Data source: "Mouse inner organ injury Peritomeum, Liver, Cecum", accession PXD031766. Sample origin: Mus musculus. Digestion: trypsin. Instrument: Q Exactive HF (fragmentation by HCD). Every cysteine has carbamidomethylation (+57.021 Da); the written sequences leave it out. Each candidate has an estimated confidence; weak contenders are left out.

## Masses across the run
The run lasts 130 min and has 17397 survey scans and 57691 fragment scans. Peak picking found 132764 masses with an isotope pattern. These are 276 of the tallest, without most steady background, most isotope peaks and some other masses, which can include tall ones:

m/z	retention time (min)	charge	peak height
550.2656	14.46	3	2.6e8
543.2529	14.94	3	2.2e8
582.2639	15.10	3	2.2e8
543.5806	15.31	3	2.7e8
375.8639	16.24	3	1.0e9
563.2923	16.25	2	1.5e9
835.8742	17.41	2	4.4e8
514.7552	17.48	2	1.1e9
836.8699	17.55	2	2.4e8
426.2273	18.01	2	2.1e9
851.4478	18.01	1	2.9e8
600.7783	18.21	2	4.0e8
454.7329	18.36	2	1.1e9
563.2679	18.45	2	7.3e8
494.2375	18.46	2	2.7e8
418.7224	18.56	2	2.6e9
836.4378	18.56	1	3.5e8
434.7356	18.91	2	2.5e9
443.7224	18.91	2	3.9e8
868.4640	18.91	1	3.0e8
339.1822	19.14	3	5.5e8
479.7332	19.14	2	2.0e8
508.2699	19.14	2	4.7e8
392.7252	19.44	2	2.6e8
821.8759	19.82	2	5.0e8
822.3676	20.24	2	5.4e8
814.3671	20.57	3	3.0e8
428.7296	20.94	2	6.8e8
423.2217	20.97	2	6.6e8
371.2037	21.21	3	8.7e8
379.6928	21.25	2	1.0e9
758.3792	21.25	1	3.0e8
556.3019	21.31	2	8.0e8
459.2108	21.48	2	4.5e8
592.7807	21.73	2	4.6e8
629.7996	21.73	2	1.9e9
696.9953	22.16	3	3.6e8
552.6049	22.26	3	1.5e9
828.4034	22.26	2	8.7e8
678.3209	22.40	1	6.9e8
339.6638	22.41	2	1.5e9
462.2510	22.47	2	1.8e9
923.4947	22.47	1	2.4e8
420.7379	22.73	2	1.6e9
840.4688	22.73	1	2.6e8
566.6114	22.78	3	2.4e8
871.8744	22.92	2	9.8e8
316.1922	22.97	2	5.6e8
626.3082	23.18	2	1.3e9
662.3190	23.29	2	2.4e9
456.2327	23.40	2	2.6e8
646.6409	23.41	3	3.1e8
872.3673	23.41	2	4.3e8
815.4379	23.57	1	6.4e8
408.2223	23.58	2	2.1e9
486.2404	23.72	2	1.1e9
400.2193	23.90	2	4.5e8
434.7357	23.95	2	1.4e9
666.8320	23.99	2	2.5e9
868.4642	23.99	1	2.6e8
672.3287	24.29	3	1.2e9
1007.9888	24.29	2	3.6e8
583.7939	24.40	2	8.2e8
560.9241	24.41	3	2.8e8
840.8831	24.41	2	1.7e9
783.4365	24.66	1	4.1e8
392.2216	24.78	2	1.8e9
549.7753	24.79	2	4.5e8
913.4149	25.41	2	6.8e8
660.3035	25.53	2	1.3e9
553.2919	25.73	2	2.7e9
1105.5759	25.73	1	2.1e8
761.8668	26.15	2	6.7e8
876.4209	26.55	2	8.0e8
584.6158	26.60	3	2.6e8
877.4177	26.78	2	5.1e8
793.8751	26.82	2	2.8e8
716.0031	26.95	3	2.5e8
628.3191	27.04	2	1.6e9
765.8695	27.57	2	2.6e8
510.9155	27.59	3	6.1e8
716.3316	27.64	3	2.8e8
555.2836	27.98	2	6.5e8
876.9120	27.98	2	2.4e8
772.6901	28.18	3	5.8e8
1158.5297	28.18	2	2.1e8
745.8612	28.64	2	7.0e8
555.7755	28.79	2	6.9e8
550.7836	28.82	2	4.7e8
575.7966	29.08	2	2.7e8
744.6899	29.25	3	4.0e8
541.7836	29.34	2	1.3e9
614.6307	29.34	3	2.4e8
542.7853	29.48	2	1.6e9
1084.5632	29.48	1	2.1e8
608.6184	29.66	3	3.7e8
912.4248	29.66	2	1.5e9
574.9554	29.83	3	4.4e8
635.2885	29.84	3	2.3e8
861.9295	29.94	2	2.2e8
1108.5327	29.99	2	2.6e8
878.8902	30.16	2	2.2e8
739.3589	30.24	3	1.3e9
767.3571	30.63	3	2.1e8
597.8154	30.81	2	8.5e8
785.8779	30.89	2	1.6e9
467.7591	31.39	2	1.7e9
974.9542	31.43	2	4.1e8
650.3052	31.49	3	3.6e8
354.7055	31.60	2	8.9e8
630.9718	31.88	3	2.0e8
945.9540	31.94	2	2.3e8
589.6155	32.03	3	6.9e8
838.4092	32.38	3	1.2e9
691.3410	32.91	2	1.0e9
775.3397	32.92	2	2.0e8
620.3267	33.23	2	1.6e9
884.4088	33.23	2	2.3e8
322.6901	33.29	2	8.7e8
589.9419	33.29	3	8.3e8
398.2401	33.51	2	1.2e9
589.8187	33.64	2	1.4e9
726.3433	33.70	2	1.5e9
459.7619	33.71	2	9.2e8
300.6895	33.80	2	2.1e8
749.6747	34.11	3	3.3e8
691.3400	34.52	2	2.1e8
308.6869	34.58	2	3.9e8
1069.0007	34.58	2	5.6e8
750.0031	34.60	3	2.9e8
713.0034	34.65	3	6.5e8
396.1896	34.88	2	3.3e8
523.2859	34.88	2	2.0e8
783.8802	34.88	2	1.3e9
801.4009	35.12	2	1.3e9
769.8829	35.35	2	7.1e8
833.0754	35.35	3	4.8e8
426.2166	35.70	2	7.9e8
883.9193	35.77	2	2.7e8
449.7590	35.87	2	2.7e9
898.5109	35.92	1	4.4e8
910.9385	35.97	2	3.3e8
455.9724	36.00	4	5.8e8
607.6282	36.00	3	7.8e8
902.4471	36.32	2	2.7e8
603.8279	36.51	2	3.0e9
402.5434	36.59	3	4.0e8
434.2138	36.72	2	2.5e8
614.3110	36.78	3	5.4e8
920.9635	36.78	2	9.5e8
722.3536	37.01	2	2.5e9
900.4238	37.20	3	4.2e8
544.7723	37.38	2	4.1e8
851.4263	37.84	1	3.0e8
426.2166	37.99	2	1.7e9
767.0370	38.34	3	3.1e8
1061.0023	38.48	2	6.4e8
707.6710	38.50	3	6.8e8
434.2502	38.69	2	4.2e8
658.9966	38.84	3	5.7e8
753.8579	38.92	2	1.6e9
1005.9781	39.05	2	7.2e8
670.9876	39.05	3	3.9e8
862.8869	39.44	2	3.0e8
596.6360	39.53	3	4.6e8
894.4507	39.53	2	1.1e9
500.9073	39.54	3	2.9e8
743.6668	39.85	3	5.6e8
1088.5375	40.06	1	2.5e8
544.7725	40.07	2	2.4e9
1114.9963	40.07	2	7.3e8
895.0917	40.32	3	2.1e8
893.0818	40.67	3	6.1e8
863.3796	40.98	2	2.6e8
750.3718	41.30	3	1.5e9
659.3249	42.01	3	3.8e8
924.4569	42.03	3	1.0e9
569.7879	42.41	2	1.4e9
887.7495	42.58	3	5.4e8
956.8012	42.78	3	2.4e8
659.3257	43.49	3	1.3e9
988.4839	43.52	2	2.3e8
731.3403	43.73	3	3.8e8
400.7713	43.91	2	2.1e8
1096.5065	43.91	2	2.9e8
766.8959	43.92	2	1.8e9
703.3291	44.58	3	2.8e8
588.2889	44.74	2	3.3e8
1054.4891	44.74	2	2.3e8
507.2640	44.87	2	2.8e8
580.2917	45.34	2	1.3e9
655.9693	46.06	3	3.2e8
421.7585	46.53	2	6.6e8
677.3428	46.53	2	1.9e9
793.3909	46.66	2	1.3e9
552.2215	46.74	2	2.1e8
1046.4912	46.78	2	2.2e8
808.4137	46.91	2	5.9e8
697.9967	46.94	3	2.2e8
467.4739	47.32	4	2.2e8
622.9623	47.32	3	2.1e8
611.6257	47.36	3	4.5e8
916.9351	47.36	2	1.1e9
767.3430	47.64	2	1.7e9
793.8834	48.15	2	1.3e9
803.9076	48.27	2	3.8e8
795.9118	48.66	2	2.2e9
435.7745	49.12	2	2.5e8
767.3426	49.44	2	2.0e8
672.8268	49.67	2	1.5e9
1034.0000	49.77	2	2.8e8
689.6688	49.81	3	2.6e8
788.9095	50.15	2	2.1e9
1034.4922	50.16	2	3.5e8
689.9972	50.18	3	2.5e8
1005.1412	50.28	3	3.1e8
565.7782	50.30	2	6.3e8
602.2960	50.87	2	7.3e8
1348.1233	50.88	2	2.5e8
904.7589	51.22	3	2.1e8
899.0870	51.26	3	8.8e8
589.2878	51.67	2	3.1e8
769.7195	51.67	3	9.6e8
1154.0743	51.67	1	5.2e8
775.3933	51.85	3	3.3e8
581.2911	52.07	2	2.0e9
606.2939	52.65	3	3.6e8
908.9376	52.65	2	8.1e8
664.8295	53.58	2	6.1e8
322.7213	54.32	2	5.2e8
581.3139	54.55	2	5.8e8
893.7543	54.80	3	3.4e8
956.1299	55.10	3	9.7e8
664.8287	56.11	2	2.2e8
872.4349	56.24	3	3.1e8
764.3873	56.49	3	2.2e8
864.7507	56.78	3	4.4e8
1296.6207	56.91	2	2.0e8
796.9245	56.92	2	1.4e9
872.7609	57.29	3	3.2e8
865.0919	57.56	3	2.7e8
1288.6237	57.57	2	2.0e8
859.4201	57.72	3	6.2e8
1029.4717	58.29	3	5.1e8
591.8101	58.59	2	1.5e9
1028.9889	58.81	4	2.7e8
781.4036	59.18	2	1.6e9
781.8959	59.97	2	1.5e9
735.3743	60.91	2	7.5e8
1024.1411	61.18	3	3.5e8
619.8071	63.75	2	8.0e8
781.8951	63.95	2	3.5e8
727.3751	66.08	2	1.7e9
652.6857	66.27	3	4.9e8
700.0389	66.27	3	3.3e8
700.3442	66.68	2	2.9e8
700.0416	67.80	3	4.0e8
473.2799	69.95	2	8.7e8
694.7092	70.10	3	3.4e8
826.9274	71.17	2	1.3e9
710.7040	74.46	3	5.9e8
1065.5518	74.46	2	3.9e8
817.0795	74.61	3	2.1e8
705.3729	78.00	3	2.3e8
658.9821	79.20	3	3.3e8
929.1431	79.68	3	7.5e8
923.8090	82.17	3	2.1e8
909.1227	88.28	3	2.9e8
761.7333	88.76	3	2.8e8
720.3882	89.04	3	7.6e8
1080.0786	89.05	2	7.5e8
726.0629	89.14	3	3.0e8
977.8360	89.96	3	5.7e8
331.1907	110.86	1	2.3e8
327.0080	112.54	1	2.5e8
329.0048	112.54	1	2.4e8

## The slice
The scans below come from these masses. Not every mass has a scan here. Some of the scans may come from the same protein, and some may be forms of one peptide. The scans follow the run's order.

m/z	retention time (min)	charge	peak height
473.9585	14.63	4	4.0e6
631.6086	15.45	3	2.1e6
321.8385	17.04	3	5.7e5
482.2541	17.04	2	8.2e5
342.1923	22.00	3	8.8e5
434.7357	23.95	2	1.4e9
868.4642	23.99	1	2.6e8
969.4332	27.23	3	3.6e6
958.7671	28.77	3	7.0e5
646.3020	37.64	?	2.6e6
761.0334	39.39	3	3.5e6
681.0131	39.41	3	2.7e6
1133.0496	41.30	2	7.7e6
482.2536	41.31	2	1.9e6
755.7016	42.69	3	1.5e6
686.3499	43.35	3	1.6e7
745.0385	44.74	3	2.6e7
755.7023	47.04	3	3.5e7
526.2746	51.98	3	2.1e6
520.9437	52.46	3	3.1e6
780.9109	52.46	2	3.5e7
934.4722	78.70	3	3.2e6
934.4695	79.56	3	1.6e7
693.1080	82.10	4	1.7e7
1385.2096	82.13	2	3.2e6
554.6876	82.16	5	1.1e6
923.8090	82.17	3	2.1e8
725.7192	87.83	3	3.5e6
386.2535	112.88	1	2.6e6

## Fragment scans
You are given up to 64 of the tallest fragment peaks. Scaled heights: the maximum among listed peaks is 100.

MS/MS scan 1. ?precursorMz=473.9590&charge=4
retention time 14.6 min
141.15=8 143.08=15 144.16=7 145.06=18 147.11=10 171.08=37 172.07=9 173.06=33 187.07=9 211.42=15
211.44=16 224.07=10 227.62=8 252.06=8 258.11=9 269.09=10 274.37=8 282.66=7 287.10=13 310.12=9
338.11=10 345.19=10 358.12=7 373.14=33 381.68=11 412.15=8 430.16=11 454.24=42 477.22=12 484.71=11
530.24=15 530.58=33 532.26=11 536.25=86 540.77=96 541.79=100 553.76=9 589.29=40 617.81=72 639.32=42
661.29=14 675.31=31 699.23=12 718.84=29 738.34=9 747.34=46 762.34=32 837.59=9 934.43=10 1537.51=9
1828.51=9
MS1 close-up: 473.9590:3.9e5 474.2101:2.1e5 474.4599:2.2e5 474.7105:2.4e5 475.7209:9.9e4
Ranked matches: {"DGNP(+15.99)GSDGPP(+15.99)GRDGQP(+15.99)GHK": "moderate"}
Source protein: Collagen alpha-2(I) chain (Col1a2, Q01149), if the peptide is right
Interpreted peaks:
- 143.08: int P(+15.99)G-CO
- 145.06: a2+
- 147.11: y1+
- 171.08: int P(+15.99)G
- 172.07: int GN
- 173.06: b2+
- 227.62: y4++
- 258.11: int P(+15.99)GS
- 269.09: b3-H2O+
- 287.10: b3+
- 430.16: int P(+15.99)GSDG
- 454.24: y4+
- 532.26: y10-NH3++
- 536.25: y16+++
- 540.77: y10++
- 589.29: y11++
- 617.81: y12++
- 639.32: y6+
- 675.31: y13++
- 699.23: b8-NH3+
- 718.84: y14++
- 738.34: y15-H2O++
- 747.34: y15++

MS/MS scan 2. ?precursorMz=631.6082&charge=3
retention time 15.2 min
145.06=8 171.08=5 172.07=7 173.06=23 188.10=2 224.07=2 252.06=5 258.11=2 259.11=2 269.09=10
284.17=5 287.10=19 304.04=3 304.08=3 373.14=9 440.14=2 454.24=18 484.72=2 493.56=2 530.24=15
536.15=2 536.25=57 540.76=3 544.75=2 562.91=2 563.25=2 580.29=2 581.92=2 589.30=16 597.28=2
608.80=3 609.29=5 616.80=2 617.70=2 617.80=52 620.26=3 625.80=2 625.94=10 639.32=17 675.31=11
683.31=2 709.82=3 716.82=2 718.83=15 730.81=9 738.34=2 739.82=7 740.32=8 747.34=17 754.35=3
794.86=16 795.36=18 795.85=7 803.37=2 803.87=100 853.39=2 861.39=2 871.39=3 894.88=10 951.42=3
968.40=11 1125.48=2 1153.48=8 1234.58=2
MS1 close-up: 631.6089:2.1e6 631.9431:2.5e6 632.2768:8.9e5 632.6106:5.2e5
Ranked matches: {"DGNP(+15.99)GSDGPP(+15.99)GRDGQP(+15.99)GHK": "moderate"}
Source protein: Collagen alpha-2(I) chain (Col1a2, Q01149), if the peptide is right
Interpreted peaks:
- 145.06: a2+
- 171.08: int P(+15.99)G
- 172.07: int GN
- 173.06: b2+
- 258.11: int P(+15.99)GS
- 259.11: a3+
- 269.09: b3-H2O+
- 284.17: y2+
- 287.10: b3+
- 373.14: int P(+15.99)GSD
- 440.14: b5-NH3+
- 454.24: y4+
- 536.25: y16+++
- 540.76: y10++
- 580.29: y11-H2O++
- 589.30: y11++
- 608.80: y12-H2O++
- 609.29: y12-NH3++
- 617.80: y12++
- 625.94: precursor-NH3+++
- 639.32: y6+
- 675.31: y13++
- 709.82: y14-H2O++
- 718.83: y14++
- 738.34: y15-H2O++
- 747.34: y15++
- 754.35: y7+
- 794.86: y16-H2O++
- 795.36: y16-NH3++
- 803.87: y16++

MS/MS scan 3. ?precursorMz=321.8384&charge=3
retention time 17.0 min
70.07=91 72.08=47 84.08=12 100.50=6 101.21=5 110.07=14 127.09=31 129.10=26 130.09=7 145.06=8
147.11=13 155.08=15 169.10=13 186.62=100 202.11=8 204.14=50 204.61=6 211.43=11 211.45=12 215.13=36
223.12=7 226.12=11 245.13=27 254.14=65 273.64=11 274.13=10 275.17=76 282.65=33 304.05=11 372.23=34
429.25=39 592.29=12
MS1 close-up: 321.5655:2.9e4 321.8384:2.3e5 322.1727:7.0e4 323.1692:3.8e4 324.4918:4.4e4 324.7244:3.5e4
Ranked matches: {"GPHGSVGPAGK": "very strong"}
Source protein: Collagen alpha-2(I) chain (Col1a2, Q01149)
Interpreted peaks:
- 70.07: Imm-P
- 72.08: Imm-V
- 84.08: Imm-K-NH3
- 110.07: Imm-H
- 127.09: a2+
- 129.10: y1-H2O+
- 130.09: y1-NH3+
- 145.06: int GS
- 147.11: y1+
- 155.08: b2+
- 169.10: int PA
- 186.62: y4++
- 204.14: y2+
- 215.13: y5++
- 226.12: int GPA
- 274.13: b3-H2O+
- 275.17: y3+
- 372.23: y4+
- 429.25: y5+
- 592.29: b7+

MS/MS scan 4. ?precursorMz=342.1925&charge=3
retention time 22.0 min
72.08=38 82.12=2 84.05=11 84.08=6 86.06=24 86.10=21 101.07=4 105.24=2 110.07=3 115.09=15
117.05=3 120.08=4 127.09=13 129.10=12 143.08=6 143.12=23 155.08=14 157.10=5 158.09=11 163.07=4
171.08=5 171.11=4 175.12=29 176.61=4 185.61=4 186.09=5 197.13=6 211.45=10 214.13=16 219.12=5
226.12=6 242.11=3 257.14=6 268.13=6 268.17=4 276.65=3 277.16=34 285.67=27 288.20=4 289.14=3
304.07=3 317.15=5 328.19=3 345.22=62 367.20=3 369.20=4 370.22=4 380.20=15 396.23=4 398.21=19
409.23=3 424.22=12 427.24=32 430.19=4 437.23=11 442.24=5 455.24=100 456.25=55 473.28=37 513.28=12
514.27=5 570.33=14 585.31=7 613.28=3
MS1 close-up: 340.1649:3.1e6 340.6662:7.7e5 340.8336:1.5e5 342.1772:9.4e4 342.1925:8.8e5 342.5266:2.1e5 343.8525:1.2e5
Ranked matches: {"RGPSGPQGIR": "very strong"}
Source protein: Collagen alpha-2(I) chain (Col1a2, Q01149)
Interpreted peaks:
- 84.05: Imm-Q-NH3
- 86.10: Imm-L/I
- 101.07: Imm-Q
- 127.09: int GP-CO
- 143.12: int GI-CO
- 155.08: int GP
- 158.09: y1-NH3+
- 171.11: int GI
- 175.12: y1+
- 186.09: int QG
- 214.13: b2+
- 219.12: b5-H2O++
- 226.12: int PQ
- 242.11: int GPS
- 268.13: b6-NH3++
- 276.65: b6++
- 277.16: y5-NH3++
- 285.67: y5++
- 288.20: y2+
- 328.19: y3-NH3+
- 345.22: y3+
- 370.22: a4+
- 380.20: b4-H2O+
- 396.23: int PQGI
- 398.21: b4+
- 427.24: a5+
- 437.23: b5-H2O+
- 455.24: b5+
- 456.25: y4-NH3+
- 473.28: y4+

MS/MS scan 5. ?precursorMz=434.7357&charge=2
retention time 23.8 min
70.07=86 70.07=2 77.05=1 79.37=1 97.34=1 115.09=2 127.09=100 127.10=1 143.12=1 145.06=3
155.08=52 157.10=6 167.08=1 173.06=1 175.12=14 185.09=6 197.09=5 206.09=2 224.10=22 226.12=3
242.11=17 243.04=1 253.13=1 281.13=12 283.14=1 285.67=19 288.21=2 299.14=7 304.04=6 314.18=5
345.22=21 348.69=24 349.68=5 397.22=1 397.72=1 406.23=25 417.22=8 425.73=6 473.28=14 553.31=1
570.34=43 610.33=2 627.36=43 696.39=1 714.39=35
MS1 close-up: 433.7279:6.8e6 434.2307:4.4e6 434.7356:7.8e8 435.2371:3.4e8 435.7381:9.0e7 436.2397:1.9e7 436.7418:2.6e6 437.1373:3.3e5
Relative to scan 4, the neutral mass is about 156.10 Da lighter. Shared peaks include scan 4's y1+, y2+, y3+, y4+ and y5++. Moved by the same mass: that scan's b4+ to 242.11 (b3+ here), b5+ to 299.14 (b4+ here).
Ranked matches: {"GPSGPQGIR": "very strong"}
Source protein: Collagen alpha-2(I) chain (Col1a2, Q01149)
Interpreted peaks:
- 70.07: Imm-P
- 127.09: a2+
- 145.06: int SG
- 155.08: b2+
- 157.10: int PS-CO
- 167.08: int PS-H2O
- 175.12: y1+
- 185.09: int PS
- 224.10: b3-H2O+
- 226.12: int PQ
- 242.11: b3+
- 281.13: b4-H2O+
- 285.67: y5++
- 288.21: y2+
- 299.14: b4+
- 314.18: y6++
- 345.22: y3+
- 348.69: y7-H2O++
- 397.22: y8-H2O++
- 397.72: y8-H2O++ isotope
- 406.23: y8++
- 425.73: precursor-H2O++
- 473.28: y4+
- 553.31: y5-NH3+
- 570.34: y5+
- 610.33: y6-NH3+
- 627.36: y6+
- 714.39: y7+

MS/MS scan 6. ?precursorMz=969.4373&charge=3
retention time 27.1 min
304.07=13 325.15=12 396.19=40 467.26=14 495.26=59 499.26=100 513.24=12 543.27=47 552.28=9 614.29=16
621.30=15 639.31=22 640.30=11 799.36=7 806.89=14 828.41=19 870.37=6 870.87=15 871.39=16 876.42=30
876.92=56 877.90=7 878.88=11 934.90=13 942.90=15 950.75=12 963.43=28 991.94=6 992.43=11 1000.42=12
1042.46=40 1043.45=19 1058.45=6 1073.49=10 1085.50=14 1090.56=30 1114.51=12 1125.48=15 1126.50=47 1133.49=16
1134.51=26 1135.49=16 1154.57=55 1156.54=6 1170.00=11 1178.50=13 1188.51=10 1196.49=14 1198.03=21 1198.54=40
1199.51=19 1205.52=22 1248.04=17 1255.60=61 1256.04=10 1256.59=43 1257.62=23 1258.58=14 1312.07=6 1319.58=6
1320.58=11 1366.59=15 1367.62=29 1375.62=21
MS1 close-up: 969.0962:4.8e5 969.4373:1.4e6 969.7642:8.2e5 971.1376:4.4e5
Ranked matches: {"GP(+15.99)P(+15.99)GAVGSP(+15.99)GVNGAP(+15.99)GEAGRDGNP(+15.99)GSDGPP(+15.99)GR": "very weak"}
Source protein: Collagen alpha-2(I) chain (Col1a2, Q01149), if the peptide is right
Interpreted peaks:
- 325.15: int GPP(+15.99)G
- 499.26: y5+
- 614.29: y6+
- 870.87: y18++
- 871.39: y9+
- 934.90: y20++
- 963.43: precursor-H2O+++
- 991.94: y21++
- 1042.46: y11+
- 1126.50: y24++
- 1170.00: y25++
- 1198.54: y26++
- 1248.04: y27++
- 1312.07: y29++
- 1319.58: b16-NH3+
- 1366.59: b31++

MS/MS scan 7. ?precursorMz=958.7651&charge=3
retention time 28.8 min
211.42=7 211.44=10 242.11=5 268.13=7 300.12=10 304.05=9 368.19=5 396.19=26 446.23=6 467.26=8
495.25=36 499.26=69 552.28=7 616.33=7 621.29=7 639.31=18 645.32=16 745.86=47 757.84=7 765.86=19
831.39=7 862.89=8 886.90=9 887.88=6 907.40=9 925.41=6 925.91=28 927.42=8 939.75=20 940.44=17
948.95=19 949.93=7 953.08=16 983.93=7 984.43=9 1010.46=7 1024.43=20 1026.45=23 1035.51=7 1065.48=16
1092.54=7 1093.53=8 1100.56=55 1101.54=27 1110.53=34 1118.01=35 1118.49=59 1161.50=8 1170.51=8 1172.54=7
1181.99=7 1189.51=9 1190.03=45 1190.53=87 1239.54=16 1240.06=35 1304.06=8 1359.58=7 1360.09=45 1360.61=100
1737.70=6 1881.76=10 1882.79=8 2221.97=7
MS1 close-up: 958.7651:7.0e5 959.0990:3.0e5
Ranked matches: {"GPP(+15.99)GAVGSP(+15.99)GVNGAP(+15.99)GEAGRDGNPGSDGPP(+15.99)GR": "very weak"}
Source protein: Collagen alpha-2(I) chain (Col1a2, Q01149), if the peptide is right
Interpreted peaks:
- 242.11: int P(+15.99)GA
- 268.13: b3+
- 368.19: a5+
- 396.19: b5+
- 467.26: a6+
- 495.25: b6+
- 499.26: y5+
- 552.28: b7+
- 621.29: b8-H2O+
- 639.31: b8+
- 862.89: y18++
- 953.08: precursor-NH3+++
- 983.93: y21++
- 984.43: y21++ isotope
- 1010.46: b23++
- 1026.45: y11+
- 1118.49: y24++
- 1190.53: y26++
- 1240.06: y27++
- 1360.61: y30++

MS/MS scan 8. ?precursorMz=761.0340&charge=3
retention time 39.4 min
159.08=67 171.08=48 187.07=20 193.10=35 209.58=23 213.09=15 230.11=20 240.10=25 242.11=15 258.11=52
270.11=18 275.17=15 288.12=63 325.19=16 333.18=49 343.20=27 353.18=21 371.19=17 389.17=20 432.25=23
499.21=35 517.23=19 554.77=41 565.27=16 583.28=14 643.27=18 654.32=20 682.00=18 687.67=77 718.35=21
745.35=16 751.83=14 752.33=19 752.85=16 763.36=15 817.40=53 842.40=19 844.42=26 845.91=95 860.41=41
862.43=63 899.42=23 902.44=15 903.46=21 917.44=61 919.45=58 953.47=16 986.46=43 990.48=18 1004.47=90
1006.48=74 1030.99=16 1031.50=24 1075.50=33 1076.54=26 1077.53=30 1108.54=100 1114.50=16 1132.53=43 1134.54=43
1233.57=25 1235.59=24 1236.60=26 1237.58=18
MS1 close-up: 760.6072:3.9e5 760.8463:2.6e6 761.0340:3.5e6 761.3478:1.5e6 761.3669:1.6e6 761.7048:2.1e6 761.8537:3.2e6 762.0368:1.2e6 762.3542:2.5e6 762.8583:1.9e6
Ranked matches: {"GYP(+15.99)GSIGPTGAAGAP(+15.99)GP(+15.99)HGSVGP(+15.99)AGK": "very weak", "GYP(+15.99)GSIGPTGAAGAP(+15.99)GPH(+15.99)GSVGP(+15.99)AGK": "very weak"}
Source protein: Collagen alpha-2(I) chain (Col1a2, Q01149), if the peptide is right
Interpreted peaks (top candidate):
- 193.10: a2+
- 230.11: int TGA
- 240.10: int P(+15.99)GS-H2O
- 242.11: int GAP(+15.99)
- 258.11: int P(+15.99)GS
- 275.17: y3+
- 371.19: y4-NH3+
- 554.77: y12++
- 654.32: y15++
- 687.67: y24+++
- 718.35: y17++
- 745.35: b8+
- 817.40: y19++
- 845.91: y20++
- 902.44: y21++
- 1030.99: y24++
- 1031.50: y24++ isotope
- 1108.54: y12+
- 1236.60: y14+

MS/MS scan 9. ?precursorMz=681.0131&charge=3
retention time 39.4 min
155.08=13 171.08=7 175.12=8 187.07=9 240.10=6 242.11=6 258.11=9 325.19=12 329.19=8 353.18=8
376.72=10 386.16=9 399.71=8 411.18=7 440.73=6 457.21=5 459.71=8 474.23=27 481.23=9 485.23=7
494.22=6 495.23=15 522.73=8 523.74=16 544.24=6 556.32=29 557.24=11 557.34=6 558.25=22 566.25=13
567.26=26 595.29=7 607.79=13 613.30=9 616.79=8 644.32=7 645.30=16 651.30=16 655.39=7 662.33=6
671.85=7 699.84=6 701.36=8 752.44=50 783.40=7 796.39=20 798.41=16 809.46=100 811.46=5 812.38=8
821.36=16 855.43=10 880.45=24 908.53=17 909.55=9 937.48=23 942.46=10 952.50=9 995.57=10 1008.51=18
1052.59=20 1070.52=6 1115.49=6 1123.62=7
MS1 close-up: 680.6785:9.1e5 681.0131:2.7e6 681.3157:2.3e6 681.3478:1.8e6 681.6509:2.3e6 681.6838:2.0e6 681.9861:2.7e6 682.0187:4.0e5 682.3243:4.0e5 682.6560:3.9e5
Ranked matches: {"HGNRGEP(+15.99)GPAGSVGPVGAVGPR": "moderate"}
Source protein: Collagen alpha-2(I) chain (Col1a2, Q01149), if the peptide is right
Interpreted peaks:
- 155.08: int GP
- 171.08: int P(+15.99)G
- 175.12: y1+
- 187.07: int GE
- 325.19: int PVGA
- 329.19: y3+
- 376.72: y8++
- 411.18: b8++
- 459.71: b9++
- 495.23: b10++
- 523.74: b11++
- 556.32: y6+
- 558.25: b12-H2O++
- 567.26: b12++
- 607.79: b13-H2O++
- 616.79: b13++
- 645.30: b14++
- 651.30: b6+
- 655.39: y7+
- 752.44: y8+
- 809.46: y9+
- 821.36: b8+
- 908.53: y10+
- 952.50: y21++
- 995.57: y11+
- 1052.59: y12+
- 1115.49: b12-H2O+
- 1123.62: y13+

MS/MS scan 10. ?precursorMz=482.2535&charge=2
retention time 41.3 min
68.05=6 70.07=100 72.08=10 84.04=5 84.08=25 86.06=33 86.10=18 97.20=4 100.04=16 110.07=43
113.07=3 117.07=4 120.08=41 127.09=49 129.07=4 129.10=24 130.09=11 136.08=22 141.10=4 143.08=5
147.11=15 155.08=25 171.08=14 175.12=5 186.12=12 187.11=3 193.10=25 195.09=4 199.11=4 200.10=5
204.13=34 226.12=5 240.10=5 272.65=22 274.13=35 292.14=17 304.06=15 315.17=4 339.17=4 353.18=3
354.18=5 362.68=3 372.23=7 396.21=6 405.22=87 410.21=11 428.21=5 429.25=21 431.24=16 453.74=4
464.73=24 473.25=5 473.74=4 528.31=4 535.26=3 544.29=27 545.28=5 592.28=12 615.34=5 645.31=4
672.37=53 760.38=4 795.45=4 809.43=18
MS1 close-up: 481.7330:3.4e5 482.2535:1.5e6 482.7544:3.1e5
Same neutral mass as scan 3, at another charge, but 24 min later. The peaks in common include that scan's b2+, b7+, y1+, y2+, y4+ and y5+.
Ranked matches: {"GPHGSVGPAGK": "very strong"}
Source protein: Collagen alpha-2(I) chain (Col1a2, Q01149)
Interpreted peaks:
- 70.07: Imm-P
- 72.08: Imm-V
- 84.08: Imm-K-NH3
- 110.07: Imm-H
- 127.09: a2+
- 129.07: int AG
- 129.10: y1-H2O+
- 130.09: y1-NH3+
- 147.11: y1+
- 155.08: b2+
- 186.12: y2-H2O+
- 187.11: y2-NH3+
- 195.09: int HG
- 204.13: y2+
- 226.12: int GPA
- 274.13: b3-H2O+
- 292.14: b3+
- 372.23: y4+
- 396.21: y9-H2O++
- 405.22: y9++
- 429.25: y5+
- 453.74: y10++
- 473.25: precursor-H2O++
- 473.74: precursor-NH3++
- 528.31: y6+
- 535.26: b6+
- 592.28: b7+
- 615.34: y7+
- 672.37: y8+
- 760.38: b9+
- 809.43: y9+

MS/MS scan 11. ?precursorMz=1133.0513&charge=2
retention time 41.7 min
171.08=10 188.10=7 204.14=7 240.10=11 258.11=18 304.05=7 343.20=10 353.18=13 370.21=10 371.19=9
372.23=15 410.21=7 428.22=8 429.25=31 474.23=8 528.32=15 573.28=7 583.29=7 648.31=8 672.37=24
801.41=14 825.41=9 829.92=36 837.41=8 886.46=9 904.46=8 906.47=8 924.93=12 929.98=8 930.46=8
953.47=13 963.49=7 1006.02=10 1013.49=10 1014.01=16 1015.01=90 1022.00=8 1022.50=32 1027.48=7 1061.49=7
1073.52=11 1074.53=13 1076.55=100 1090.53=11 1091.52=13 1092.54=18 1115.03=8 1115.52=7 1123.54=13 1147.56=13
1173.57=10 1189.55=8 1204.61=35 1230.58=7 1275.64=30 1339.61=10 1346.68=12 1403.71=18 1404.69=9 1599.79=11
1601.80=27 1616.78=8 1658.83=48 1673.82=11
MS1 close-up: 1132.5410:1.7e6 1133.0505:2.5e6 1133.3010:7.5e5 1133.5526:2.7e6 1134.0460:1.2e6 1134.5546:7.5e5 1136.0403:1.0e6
Ranked matches: no confident match

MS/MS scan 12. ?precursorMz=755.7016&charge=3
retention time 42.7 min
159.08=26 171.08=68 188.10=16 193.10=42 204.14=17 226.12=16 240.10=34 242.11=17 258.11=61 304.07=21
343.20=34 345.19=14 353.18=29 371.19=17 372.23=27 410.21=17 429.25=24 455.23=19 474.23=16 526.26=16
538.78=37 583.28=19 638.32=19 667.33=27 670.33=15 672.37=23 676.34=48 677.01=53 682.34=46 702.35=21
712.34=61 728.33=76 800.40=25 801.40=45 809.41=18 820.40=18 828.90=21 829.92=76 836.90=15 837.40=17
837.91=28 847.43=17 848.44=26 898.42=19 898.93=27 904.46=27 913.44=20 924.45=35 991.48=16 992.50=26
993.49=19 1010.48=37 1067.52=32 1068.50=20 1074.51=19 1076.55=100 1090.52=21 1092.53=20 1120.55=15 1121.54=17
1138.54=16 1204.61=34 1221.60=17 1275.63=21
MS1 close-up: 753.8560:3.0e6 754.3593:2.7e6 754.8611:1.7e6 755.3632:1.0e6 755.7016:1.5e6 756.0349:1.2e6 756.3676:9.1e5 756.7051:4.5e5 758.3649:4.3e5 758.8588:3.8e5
Ranked matches: {"GYP(+15.99)GSIGP(+15.99)TGAAGAP(+15.99)GPHGSVGPAGK": "very weak"}
Source protein: Collagen alpha-2(I) chain (Col1a2, Q01149), if the peptide is right
Interpreted peaks:
- 193.10: a2+
- 204.14: y2+
- 226.12: int GPA
- 240.10: int P(+15.99)GS-H2O
- 242.11: int GAP(+15.99)
- 258.11: int P(+15.99)GS
- 371.19: int P(+15.99)GSI
- 372.23: y4+
- 429.25: y5+
- 538.78: y12++
- 638.32: y15++
- 672.37: y8+
- 682.34: y24+++
- 702.35: y17++
- 800.40: y19-H2O++
- 809.41: y19++
- 828.90: y20-H2O++
- 837.91: y20++
- 1076.55: y12+
- 1204.61: y14+
- 1275.63: y15+

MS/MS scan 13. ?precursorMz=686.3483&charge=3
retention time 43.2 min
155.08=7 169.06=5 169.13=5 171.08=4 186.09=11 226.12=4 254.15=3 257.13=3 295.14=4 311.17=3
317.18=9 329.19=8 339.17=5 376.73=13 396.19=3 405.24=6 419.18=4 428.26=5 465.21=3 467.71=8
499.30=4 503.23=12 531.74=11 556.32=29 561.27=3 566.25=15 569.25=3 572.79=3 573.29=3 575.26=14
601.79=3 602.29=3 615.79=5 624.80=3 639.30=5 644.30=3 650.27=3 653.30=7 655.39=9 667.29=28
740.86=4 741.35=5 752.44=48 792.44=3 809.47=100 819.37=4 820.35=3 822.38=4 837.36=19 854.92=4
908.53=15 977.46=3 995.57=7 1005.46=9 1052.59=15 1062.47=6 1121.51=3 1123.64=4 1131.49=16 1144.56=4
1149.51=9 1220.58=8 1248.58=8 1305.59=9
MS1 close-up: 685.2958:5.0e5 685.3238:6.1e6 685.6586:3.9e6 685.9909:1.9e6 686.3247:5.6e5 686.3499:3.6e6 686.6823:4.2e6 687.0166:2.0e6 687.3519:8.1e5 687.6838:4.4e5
Ranked matches: unknown

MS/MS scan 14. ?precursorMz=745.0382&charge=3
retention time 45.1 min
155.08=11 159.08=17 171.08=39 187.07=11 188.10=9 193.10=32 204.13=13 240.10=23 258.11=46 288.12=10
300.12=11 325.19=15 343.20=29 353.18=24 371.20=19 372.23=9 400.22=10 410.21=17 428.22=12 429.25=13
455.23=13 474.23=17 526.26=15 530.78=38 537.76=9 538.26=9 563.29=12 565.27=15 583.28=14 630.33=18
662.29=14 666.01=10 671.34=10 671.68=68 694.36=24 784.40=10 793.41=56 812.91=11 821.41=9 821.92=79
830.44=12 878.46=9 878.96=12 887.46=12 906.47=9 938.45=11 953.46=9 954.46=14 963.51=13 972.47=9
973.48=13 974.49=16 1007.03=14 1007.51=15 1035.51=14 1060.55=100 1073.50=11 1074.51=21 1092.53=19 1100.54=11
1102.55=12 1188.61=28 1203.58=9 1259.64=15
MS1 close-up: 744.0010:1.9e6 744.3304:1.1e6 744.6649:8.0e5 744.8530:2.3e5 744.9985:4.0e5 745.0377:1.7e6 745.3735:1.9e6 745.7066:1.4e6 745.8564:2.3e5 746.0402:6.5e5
Ranked matches: {"GYP(+15.99)GSIGPTGAAGAPGPHGSVGPAGK": "very weak"}
Source protein: Collagen alpha-2(I) chain (Col1a2, Q01149), if the peptide is right
Interpreted peaks:
- 193.10: a2+
- 204.13: y2+
- 240.10: int P(+15.99)GS-H2O
- 258.11: int P(+15.99)GS
- 325.19: int VGPA
- 371.20: int P(+15.99)GSI
- 372.23: y4+
- 428.22: int P(+15.99)GSIG
- 455.23: int PTGAAG
- 530.78: y12++
- 630.33: y15++
- 671.68: y24+++
- 694.36: y17++
- 784.40: y19-H2O++
- 793.41: y19++
- 812.91: y20-H2O++
- 821.92: y20++
- 878.46: y21++
- 878.96: y21++ isotope
- 963.51: y11+
- 1060.55: y12+
- 1188.61: y14+
- 1259.64: y15+

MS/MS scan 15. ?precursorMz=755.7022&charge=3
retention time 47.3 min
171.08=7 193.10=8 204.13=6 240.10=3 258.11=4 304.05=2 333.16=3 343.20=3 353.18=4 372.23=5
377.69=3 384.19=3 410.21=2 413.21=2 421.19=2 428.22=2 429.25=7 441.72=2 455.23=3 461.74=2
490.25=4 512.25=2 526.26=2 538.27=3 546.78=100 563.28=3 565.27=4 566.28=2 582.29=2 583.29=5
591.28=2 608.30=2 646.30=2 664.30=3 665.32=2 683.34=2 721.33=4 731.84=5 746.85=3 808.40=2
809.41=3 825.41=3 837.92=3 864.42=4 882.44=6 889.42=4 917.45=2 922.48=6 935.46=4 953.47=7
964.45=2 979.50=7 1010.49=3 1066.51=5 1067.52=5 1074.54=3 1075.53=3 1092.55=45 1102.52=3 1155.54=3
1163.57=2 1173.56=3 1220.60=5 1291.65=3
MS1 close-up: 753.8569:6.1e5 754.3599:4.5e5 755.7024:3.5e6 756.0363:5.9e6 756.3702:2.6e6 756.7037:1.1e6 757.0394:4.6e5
Ranked matches: no reliable match

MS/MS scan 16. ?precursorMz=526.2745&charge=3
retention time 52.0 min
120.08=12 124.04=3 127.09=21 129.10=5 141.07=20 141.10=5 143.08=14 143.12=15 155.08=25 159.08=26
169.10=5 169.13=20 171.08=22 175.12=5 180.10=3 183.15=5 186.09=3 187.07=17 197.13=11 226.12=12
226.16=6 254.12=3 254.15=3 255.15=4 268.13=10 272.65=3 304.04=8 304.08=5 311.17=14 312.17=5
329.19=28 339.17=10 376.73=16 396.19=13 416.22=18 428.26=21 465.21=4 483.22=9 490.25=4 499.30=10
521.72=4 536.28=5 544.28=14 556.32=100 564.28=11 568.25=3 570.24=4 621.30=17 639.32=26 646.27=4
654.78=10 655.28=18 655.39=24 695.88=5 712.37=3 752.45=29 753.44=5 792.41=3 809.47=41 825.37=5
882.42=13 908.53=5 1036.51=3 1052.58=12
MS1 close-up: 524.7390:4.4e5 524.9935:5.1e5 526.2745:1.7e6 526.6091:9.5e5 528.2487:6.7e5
Ranked matches: {"GEP(+15.99)GPAGSVGPVGAVGPR": "moderate"}
Source protein: Collagen alpha-2(I) chain (Col1a2, Q01149), if the peptide is right
Interpreted peaks:
- 127.09: int GP-CO
- 141.10: int PA-CO
- 143.08: int P(+15.99)G-CO
- 155.08: int GP
- 159.08: a2+
- 169.10: int PA
- 169.13: int PV-CO
- 171.08: int P(+15.99)G
- 175.12: y1+
- 187.07: b2+
- 197.13: int PV
- 226.12: int GPA
- 254.15: int VGP
- 255.15: y2-NH3+
- 268.13: int P(+15.99)GP
- 311.17: int GPVG
- 312.17: y3-NH3+
- 329.19: y3+
- 339.17: int P(+15.99)GPA
- 376.73: y8++
- 396.19: int P(+15.99)GPAG
- 428.26: y4+
- 483.22: int P(+15.99)GPAGS
- 499.30: y5+
- 556.32: y6+
- 655.39: y7+
- 695.88: y16++
- 752.45: y8+
- 809.47: y9+
- 825.37: b10+
- 908.53: y10+
- 1052.58: y12+

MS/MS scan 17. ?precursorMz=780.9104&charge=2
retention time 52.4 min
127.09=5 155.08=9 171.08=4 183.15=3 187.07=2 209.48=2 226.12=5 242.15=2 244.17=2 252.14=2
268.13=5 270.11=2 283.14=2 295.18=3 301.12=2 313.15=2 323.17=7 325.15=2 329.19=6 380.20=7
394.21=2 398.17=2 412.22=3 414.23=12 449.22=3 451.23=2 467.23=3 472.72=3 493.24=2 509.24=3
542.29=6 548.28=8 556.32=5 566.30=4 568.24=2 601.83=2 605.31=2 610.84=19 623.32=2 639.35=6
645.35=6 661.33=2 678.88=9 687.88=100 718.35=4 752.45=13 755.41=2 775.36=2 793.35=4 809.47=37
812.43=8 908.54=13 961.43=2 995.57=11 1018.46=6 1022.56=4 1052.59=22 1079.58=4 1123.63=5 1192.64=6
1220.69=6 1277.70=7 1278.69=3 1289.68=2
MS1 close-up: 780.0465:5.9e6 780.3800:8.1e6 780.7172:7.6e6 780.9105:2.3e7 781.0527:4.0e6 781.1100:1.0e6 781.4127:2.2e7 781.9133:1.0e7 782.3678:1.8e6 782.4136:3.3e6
Ranked matches: {"GEPGPAGSVGPVGAVGPR": "very strong"}
Source protein: Collagen alpha-2(I) chain (Col1a2, Q01149)
Interpreted peaks:
- 127.09: int PG-CO
- 155.08: int PG
- 187.07: b2+
- 226.12: int GPA
- 252.14: int PGP
- 283.14: int GPAG
- 313.15: int PAGS
- 323.17: int PGPA
- 329.19: y3+
- 380.20: int PGPAG
- 412.22: int PAGSV
- 467.23: int PGPAGS
- 509.24: b6+
- 556.32: y6+
- 601.83: y14-H2O++
- 610.84: y14++
- 639.35: y15++
- 678.88: y16-H2O++
- 687.88: y16++
- 752.45: y8+
- 809.47: y9+
- 908.54: y10+
- 995.57: y11+
- 1052.59: y12+
- 1123.63: y13+
- 1220.69: y14+
- 1277.70: y15+

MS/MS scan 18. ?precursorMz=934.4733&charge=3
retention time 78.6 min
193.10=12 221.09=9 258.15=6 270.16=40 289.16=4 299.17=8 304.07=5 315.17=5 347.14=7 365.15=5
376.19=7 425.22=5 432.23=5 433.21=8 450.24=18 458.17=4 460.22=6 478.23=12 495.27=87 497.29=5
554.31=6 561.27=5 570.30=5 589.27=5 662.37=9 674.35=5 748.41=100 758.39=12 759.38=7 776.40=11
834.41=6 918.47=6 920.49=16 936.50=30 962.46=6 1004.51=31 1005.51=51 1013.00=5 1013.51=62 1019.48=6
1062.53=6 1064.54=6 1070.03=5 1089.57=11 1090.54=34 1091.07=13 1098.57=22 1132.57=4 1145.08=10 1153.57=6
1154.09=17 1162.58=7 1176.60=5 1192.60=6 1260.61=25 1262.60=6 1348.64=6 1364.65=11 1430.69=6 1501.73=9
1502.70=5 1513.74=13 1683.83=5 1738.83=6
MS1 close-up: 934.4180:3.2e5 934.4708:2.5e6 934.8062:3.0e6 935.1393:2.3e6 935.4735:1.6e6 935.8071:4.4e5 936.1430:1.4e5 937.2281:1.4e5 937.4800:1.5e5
Ranked matches: {"GYSGLQGLP(+15.99)GLAGLHGDQGAP(+15.99)GP(+15.99)VGPAGPR": "very weak"}
Source protein: Collagen alpha-2(I) chain (Col1a2, Q01149), if the peptide is right
Interpreted peaks:
- 193.10: a2+
- 221.09: b2+
- 258.15: int SGL
- 299.17: int GLQ
- 347.14: b4-H2O+
- 365.15: b4+
- 450.24: a5+
- 460.22: b5-H2O+
- 478.23: b5+
- 497.29: y5+
- 554.31: y6+
- 589.27: b6-NH3+
- 758.39: b8-H2O+
- 759.38: b8-NH3+
- 776.40: b8+
- 936.50: y10+
- 1004.51: y22-H2O++
- 1013.51: y22++
- 1064.54: y12+
- 1070.03: y23++
- 1089.57: y24-H2O++
- 1098.57: y24++
- 1153.57: y25-H2O++
- 1154.09: y25-NH3++
- 1162.58: y25++
- 1192.60: y13+
- 1364.65: y15+
- 1501.73: y16+

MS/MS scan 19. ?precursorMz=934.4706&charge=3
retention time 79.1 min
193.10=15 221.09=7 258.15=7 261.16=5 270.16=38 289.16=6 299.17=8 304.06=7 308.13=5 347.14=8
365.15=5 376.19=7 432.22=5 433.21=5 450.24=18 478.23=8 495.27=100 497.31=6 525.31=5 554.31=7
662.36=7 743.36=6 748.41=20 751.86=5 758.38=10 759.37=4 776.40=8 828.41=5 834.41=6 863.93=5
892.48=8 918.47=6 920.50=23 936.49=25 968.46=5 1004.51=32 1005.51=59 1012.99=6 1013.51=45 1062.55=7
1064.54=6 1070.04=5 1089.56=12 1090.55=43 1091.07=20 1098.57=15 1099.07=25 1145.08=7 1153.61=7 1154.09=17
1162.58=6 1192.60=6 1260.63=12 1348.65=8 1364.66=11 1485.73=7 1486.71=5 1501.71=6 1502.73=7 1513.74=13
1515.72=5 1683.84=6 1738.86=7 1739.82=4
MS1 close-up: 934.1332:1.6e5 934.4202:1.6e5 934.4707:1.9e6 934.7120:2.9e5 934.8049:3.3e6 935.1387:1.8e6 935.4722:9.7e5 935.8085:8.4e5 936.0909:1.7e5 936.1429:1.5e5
Ranked matches: unidentified

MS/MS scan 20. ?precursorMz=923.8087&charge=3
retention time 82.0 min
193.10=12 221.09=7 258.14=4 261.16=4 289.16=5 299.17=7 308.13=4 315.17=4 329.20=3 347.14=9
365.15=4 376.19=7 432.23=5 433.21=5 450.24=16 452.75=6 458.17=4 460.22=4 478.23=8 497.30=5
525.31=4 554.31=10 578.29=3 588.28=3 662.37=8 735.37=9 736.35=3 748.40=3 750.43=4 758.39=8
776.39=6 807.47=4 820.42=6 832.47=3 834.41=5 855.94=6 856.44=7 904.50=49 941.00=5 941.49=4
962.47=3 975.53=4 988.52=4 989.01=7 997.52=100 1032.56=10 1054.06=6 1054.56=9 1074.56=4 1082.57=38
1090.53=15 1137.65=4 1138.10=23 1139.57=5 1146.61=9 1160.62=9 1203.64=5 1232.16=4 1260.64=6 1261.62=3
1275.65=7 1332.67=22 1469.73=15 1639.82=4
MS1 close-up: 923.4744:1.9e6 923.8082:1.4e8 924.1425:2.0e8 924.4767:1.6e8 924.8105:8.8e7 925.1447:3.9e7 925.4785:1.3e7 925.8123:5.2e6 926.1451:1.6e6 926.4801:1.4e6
Ranked matches: {"GYSGLQGLP(+15.99)GLAGLHGDQGAPGPVGPAGPR": "strong"}
Source protein: Collagen alpha-2(I) chain (Col1a2, Q01149)
Interpreted peaks:
- 193.10: a2+
- 221.09: b2+
- 258.14: int SGL
- 299.17: int GLQ
- 308.13: b3+
- 329.20: y3+
- 347.14: b4-H2O+
- 365.15: b4+
- 450.24: a5+
- 452.75: y10++
- 460.22: b5-H2O+
- 478.23: b5+
- 525.31: int P(+15.99)GLAGL
- 554.31: y6+
- 588.28: b6-H2O+
- 735.37: y16++
- 750.43: y8+
- 758.39: b8-H2O+
- 776.39: b8+
- 820.42: y18++
- 855.94: y19++
- 856.44: y19++ isotope
- 904.50: y10+
- 941.00: y21++
- 975.53: y11+
- 988.52: y22-H2O++
- 989.01: y22-NH3++
- 997.52: y22++
- 1032.56: y12+
- 1054.06: y23++
- 1054.56: y23++ isotope
- 1082.57: y24++
- 1138.10: y25-NH3++
- 1146.61: y25++
- 1160.62: y13+
- 1275.65: y14+
- 1332.67: y15+
- 1469.73: y16+
- 1639.82: y18+

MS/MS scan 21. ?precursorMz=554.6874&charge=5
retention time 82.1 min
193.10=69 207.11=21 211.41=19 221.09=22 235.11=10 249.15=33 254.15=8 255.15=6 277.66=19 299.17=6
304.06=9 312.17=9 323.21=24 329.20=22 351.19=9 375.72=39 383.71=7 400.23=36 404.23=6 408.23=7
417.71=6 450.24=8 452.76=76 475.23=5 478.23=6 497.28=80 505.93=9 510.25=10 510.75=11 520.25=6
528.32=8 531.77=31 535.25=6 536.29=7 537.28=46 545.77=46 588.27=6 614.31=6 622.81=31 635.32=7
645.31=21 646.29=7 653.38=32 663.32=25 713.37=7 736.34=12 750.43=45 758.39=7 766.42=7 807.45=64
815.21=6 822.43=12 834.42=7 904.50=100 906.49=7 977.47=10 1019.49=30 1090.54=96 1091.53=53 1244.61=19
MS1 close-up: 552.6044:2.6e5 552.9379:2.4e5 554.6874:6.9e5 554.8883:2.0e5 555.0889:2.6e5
Ranked matches: {"GYSGLQGLP(+15.99)GLAGLHGDQGAPGPVGPAGPR": "very weak"}
Source protein: Collagen alpha-2(I) chain (Col1a2, Q01149), if the peptide is right
Interpreted peaks:
- 193.10: a2+
- 221.09: b2+
- 249.15: y5++
- 254.15: int GPV
- 255.15: y2-NH3+
- 277.66: y6++
- 299.17: int GLQ
- 312.17: y3-NH3+
- 329.20: y3+
- 375.72: y8++
- 400.23: y4+
- 404.23: y9++
- 408.23: int PGPVG
- 450.24: a5+
- 452.76: y10++
- 478.23: b5+
- 497.28: y5+
- 537.28: y6-NH3+
- 588.27: b6-H2O+
- 635.32: a7+
- 645.31: b7-H2O+
- 646.29: b7-NH3+
- 653.38: y7+
- 663.32: b7+
- 750.43: y8+
- 758.39: b8-H2O+
- 807.45: y9+
- 904.50: y10+

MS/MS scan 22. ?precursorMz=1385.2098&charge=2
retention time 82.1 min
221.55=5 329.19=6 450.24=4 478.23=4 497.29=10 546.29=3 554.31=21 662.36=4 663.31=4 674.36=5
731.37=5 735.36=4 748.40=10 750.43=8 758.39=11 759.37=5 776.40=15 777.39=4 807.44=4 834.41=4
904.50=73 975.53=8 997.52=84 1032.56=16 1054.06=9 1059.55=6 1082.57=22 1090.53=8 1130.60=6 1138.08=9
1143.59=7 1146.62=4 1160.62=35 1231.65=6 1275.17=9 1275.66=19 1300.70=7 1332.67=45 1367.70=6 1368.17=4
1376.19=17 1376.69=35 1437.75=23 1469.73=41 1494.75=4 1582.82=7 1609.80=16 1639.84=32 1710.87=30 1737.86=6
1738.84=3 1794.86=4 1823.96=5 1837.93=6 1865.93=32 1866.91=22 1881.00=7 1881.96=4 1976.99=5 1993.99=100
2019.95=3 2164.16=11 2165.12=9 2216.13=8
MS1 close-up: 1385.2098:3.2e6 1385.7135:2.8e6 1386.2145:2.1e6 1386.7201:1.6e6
Same neutral mass as scan 20, at another charge and at about the same time. Recurring here: scan 20's y14+, y15+, y16+, y16++, y18+, y22++, y23++ and y24++.
Ranked matches: {"GYSGLQGLP(+15.99)GLAGLHGDQGAPGPVGPAGPR": "strong"}
Source protein: Collagen alpha-2(I) chain (Col1a2, Q01149)
Interpreted peaks:
- 329.19: y3+
- 450.24: a5+
- 478.23: b5+
- 497.29: y5+
- 554.31: y6+
- 663.31: b7+
- 735.36: y16++
- 748.40: a8+
- 750.43: y8+
- 758.39: b8-H2O+
- 759.37: b8-NH3+
- 776.40: b8+
- 904.50: y10+
- 975.53: y11+
- 997.52: y22++
- 1032.56: y12+
- 1054.06: y23++
- 1059.55: b11+
- 1082.57: y24++
- 1130.60: b12+
- 1138.08: y25-NH3++
- 1143.59: y13-NH3+
- 1160.62: y13+
- 1231.65: y27++
- 1275.17: y28++
- 1275.66: y14+
- 1300.70: b14+
- 1332.67: y15+
- 1376.19: precursor-H2O++
- 1376.69: precursor-NH3++
- 1437.75: b15+
- 1469.73: y16+
- 1582.82: y17+
- 1609.80: b17+
- 1639.84: y18+
- 1710.87: y19+
- 1737.86: b18+
- 1823.96: y20+
- 1837.93: a20+
- 1865.93: b20+
- 1881.00: y21+
- 1976.99: y22-NH3+
- 2164.16: y24+
- 2216.13: b24+

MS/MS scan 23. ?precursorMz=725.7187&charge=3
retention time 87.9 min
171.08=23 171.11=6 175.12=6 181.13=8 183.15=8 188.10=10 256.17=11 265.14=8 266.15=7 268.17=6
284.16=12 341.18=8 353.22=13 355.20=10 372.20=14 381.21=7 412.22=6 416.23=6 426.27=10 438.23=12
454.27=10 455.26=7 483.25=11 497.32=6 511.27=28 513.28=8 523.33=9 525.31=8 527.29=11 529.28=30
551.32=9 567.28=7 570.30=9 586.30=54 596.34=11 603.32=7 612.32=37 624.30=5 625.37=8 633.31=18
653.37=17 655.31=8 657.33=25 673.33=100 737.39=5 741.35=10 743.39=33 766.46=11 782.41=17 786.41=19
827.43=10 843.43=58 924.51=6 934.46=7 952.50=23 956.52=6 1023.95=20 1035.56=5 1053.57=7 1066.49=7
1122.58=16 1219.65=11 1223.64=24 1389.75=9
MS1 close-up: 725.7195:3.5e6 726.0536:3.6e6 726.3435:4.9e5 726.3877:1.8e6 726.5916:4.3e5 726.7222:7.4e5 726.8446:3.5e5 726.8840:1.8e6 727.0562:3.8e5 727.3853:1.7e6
Ranked matches: {"GLP(+15.99)GIAGALGEP(+15.99)GPLGISGP(+15.99)P(+15.99)GAR": "moderate"}
Source protein: Collagen alpha-2(I) chain (Col1a2, Q01149), if the peptide is right
Interpreted peaks:
- 171.08: int P(+15.99)G
- 171.11: b2+
- 175.12: y1+
- 256.17: a3+
- 265.14: y5++
- 266.15: b3-H2O+
- 268.17: int GPL
- 284.16: b3+
- 341.18: b4+
- 355.20: int P(+15.99)GIA
- 412.22: int P(+15.99)GIAG
- 416.23: y4+
- 426.27: a5+
- 454.27: b5+
- 483.25: int P(+15.99)GIAGA
- 525.31: b6+
- 527.29: y11++
- 529.28: y5+
- 551.32: int P(+15.99)GPLGI
- 586.30: y6+
- 603.32: y13-H2O++
- 612.32: y13++
- 625.37: a8+
- 653.37: b8+
- 655.31: y7-H2O+
- 673.33: y7+
- 786.41: y8+
- 843.43: y9+
- 956.52: y10+
- 1035.56: y11-H2O+
- 1053.57: y11+
- 1122.58: b13+
- 1219.65: b14+
- 1223.64: y13+
- 1389.75: b16+

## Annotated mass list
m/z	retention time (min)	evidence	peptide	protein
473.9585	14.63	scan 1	DGNP(+15.99)GSDGPP(+15.99)GRDGQP(+15.99)GHK (uncertain)	Col1a2, if the peptide is right
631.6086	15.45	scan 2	DGNP(+15.99)GSDGPP(+15.99)GRDGQP(+15.99)GHK (uncertain)	Col1a2, if the peptide is right
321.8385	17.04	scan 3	GPHGSVGPAGK	Col1a2
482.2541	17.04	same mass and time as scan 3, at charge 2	GPHGSVGPAGK	Col1a2
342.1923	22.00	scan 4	RGPSGPQGIR	Col1a2
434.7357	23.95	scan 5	GPSGPQGIR	Col1a2
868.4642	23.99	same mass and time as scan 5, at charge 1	GPSGPQGIR	Col1a2
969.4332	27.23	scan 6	GP(+15.99)P(+15.99)GAVGSP(+15.99)GVNGAP(+15.99)GEAGRDGNP(+15.99)GSDGPP(+15.99)GR (only a guess)	Col1a2, if the peptide is right
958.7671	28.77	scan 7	GPP(+15.99)GAVGSP(+15.99)GVNGAP(+15.99)GEAGRDGNPGSDGPP(+15.99)GR (only a guess)	Col1a2, if the peptide is right
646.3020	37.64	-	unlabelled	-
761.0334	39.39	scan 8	GYP(+15.99)GSIGPTGAAGAP(+15.99)GP(+15.99)HGSVGP(+15.99)AGK (only a guess)	Col1a2, if the peptide is right
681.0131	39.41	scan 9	HGNRGEP(+15.99)GPAGSVGPVGAVGPR (uncertain)	Col1a2, if the peptide is right
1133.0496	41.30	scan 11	unlabelled	-
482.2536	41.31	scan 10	GPHGSVGPAGK	Col1a2
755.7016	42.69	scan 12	GYP(+15.99)GSIGP(+15.99)TGAAGAP(+15.99)GPHGSVGPAGK (only a guess)	Col1a2, if the peptide is right
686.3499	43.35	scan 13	unlabelled	-
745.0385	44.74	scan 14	GYP(+15.99)GSIGPTGAAGAPGPHGSVGPAGK (only a guess)	Col1a2, if the peptide is right
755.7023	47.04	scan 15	unlabelled	-
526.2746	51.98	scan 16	GEP(+15.99)GPAGSVGPVGAVGPR (uncertain)	Col1a2, if the peptide is right
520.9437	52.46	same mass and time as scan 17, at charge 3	GEPGPAGSVGPVGAVGPR	Col1a2
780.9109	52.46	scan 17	GEPGPAGSVGPVGAVGPR	Col1a2
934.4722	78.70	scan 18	GYSGLQGLP(+15.99)GLAGLHGDQGAP(+15.99)GP(+15.99)VGPAGPR (only a guess)	Col1a2, if the peptide is right
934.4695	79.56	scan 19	unlabelled	-
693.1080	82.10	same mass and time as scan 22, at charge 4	GYSGLQGLP(+15.99)GLAGLHGDQGAPGPVGPAGPR	Col1a2
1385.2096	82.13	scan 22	GYSGLQGLP(+15.99)GLAGLHGDQGAPGPVGPAGPR	Col1a2
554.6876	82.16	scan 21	GYSGLQGLP(+15.99)GLAGLHGDQGAPGPVGPAGPR (only a guess)	Col1a2, if the peptide is right
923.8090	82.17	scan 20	GYSGLQGLP(+15.99)GLAGLHGDQGAPGPVGPAGPR	Col1a2
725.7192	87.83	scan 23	GLP(+15.99)GIAGALGEP(+15.99)GPLGISGP(+15.99)P(+15.99)GAR (uncertain)	Col1a2, if the peptide is right
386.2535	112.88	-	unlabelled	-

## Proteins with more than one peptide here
- Scans 3, 4, 5, 10, 17, 20 and 22: 5 peptides of Collagen alpha-2(I) chain (Col1a2, Q01149). These scans cover residues 970-980, 985-1011 and 1030-1059 of its 1372 residues. Scans 1, 2, 6, 7, 8, 9, 12, 14, 16, 18, 21 and 23 may belong here too.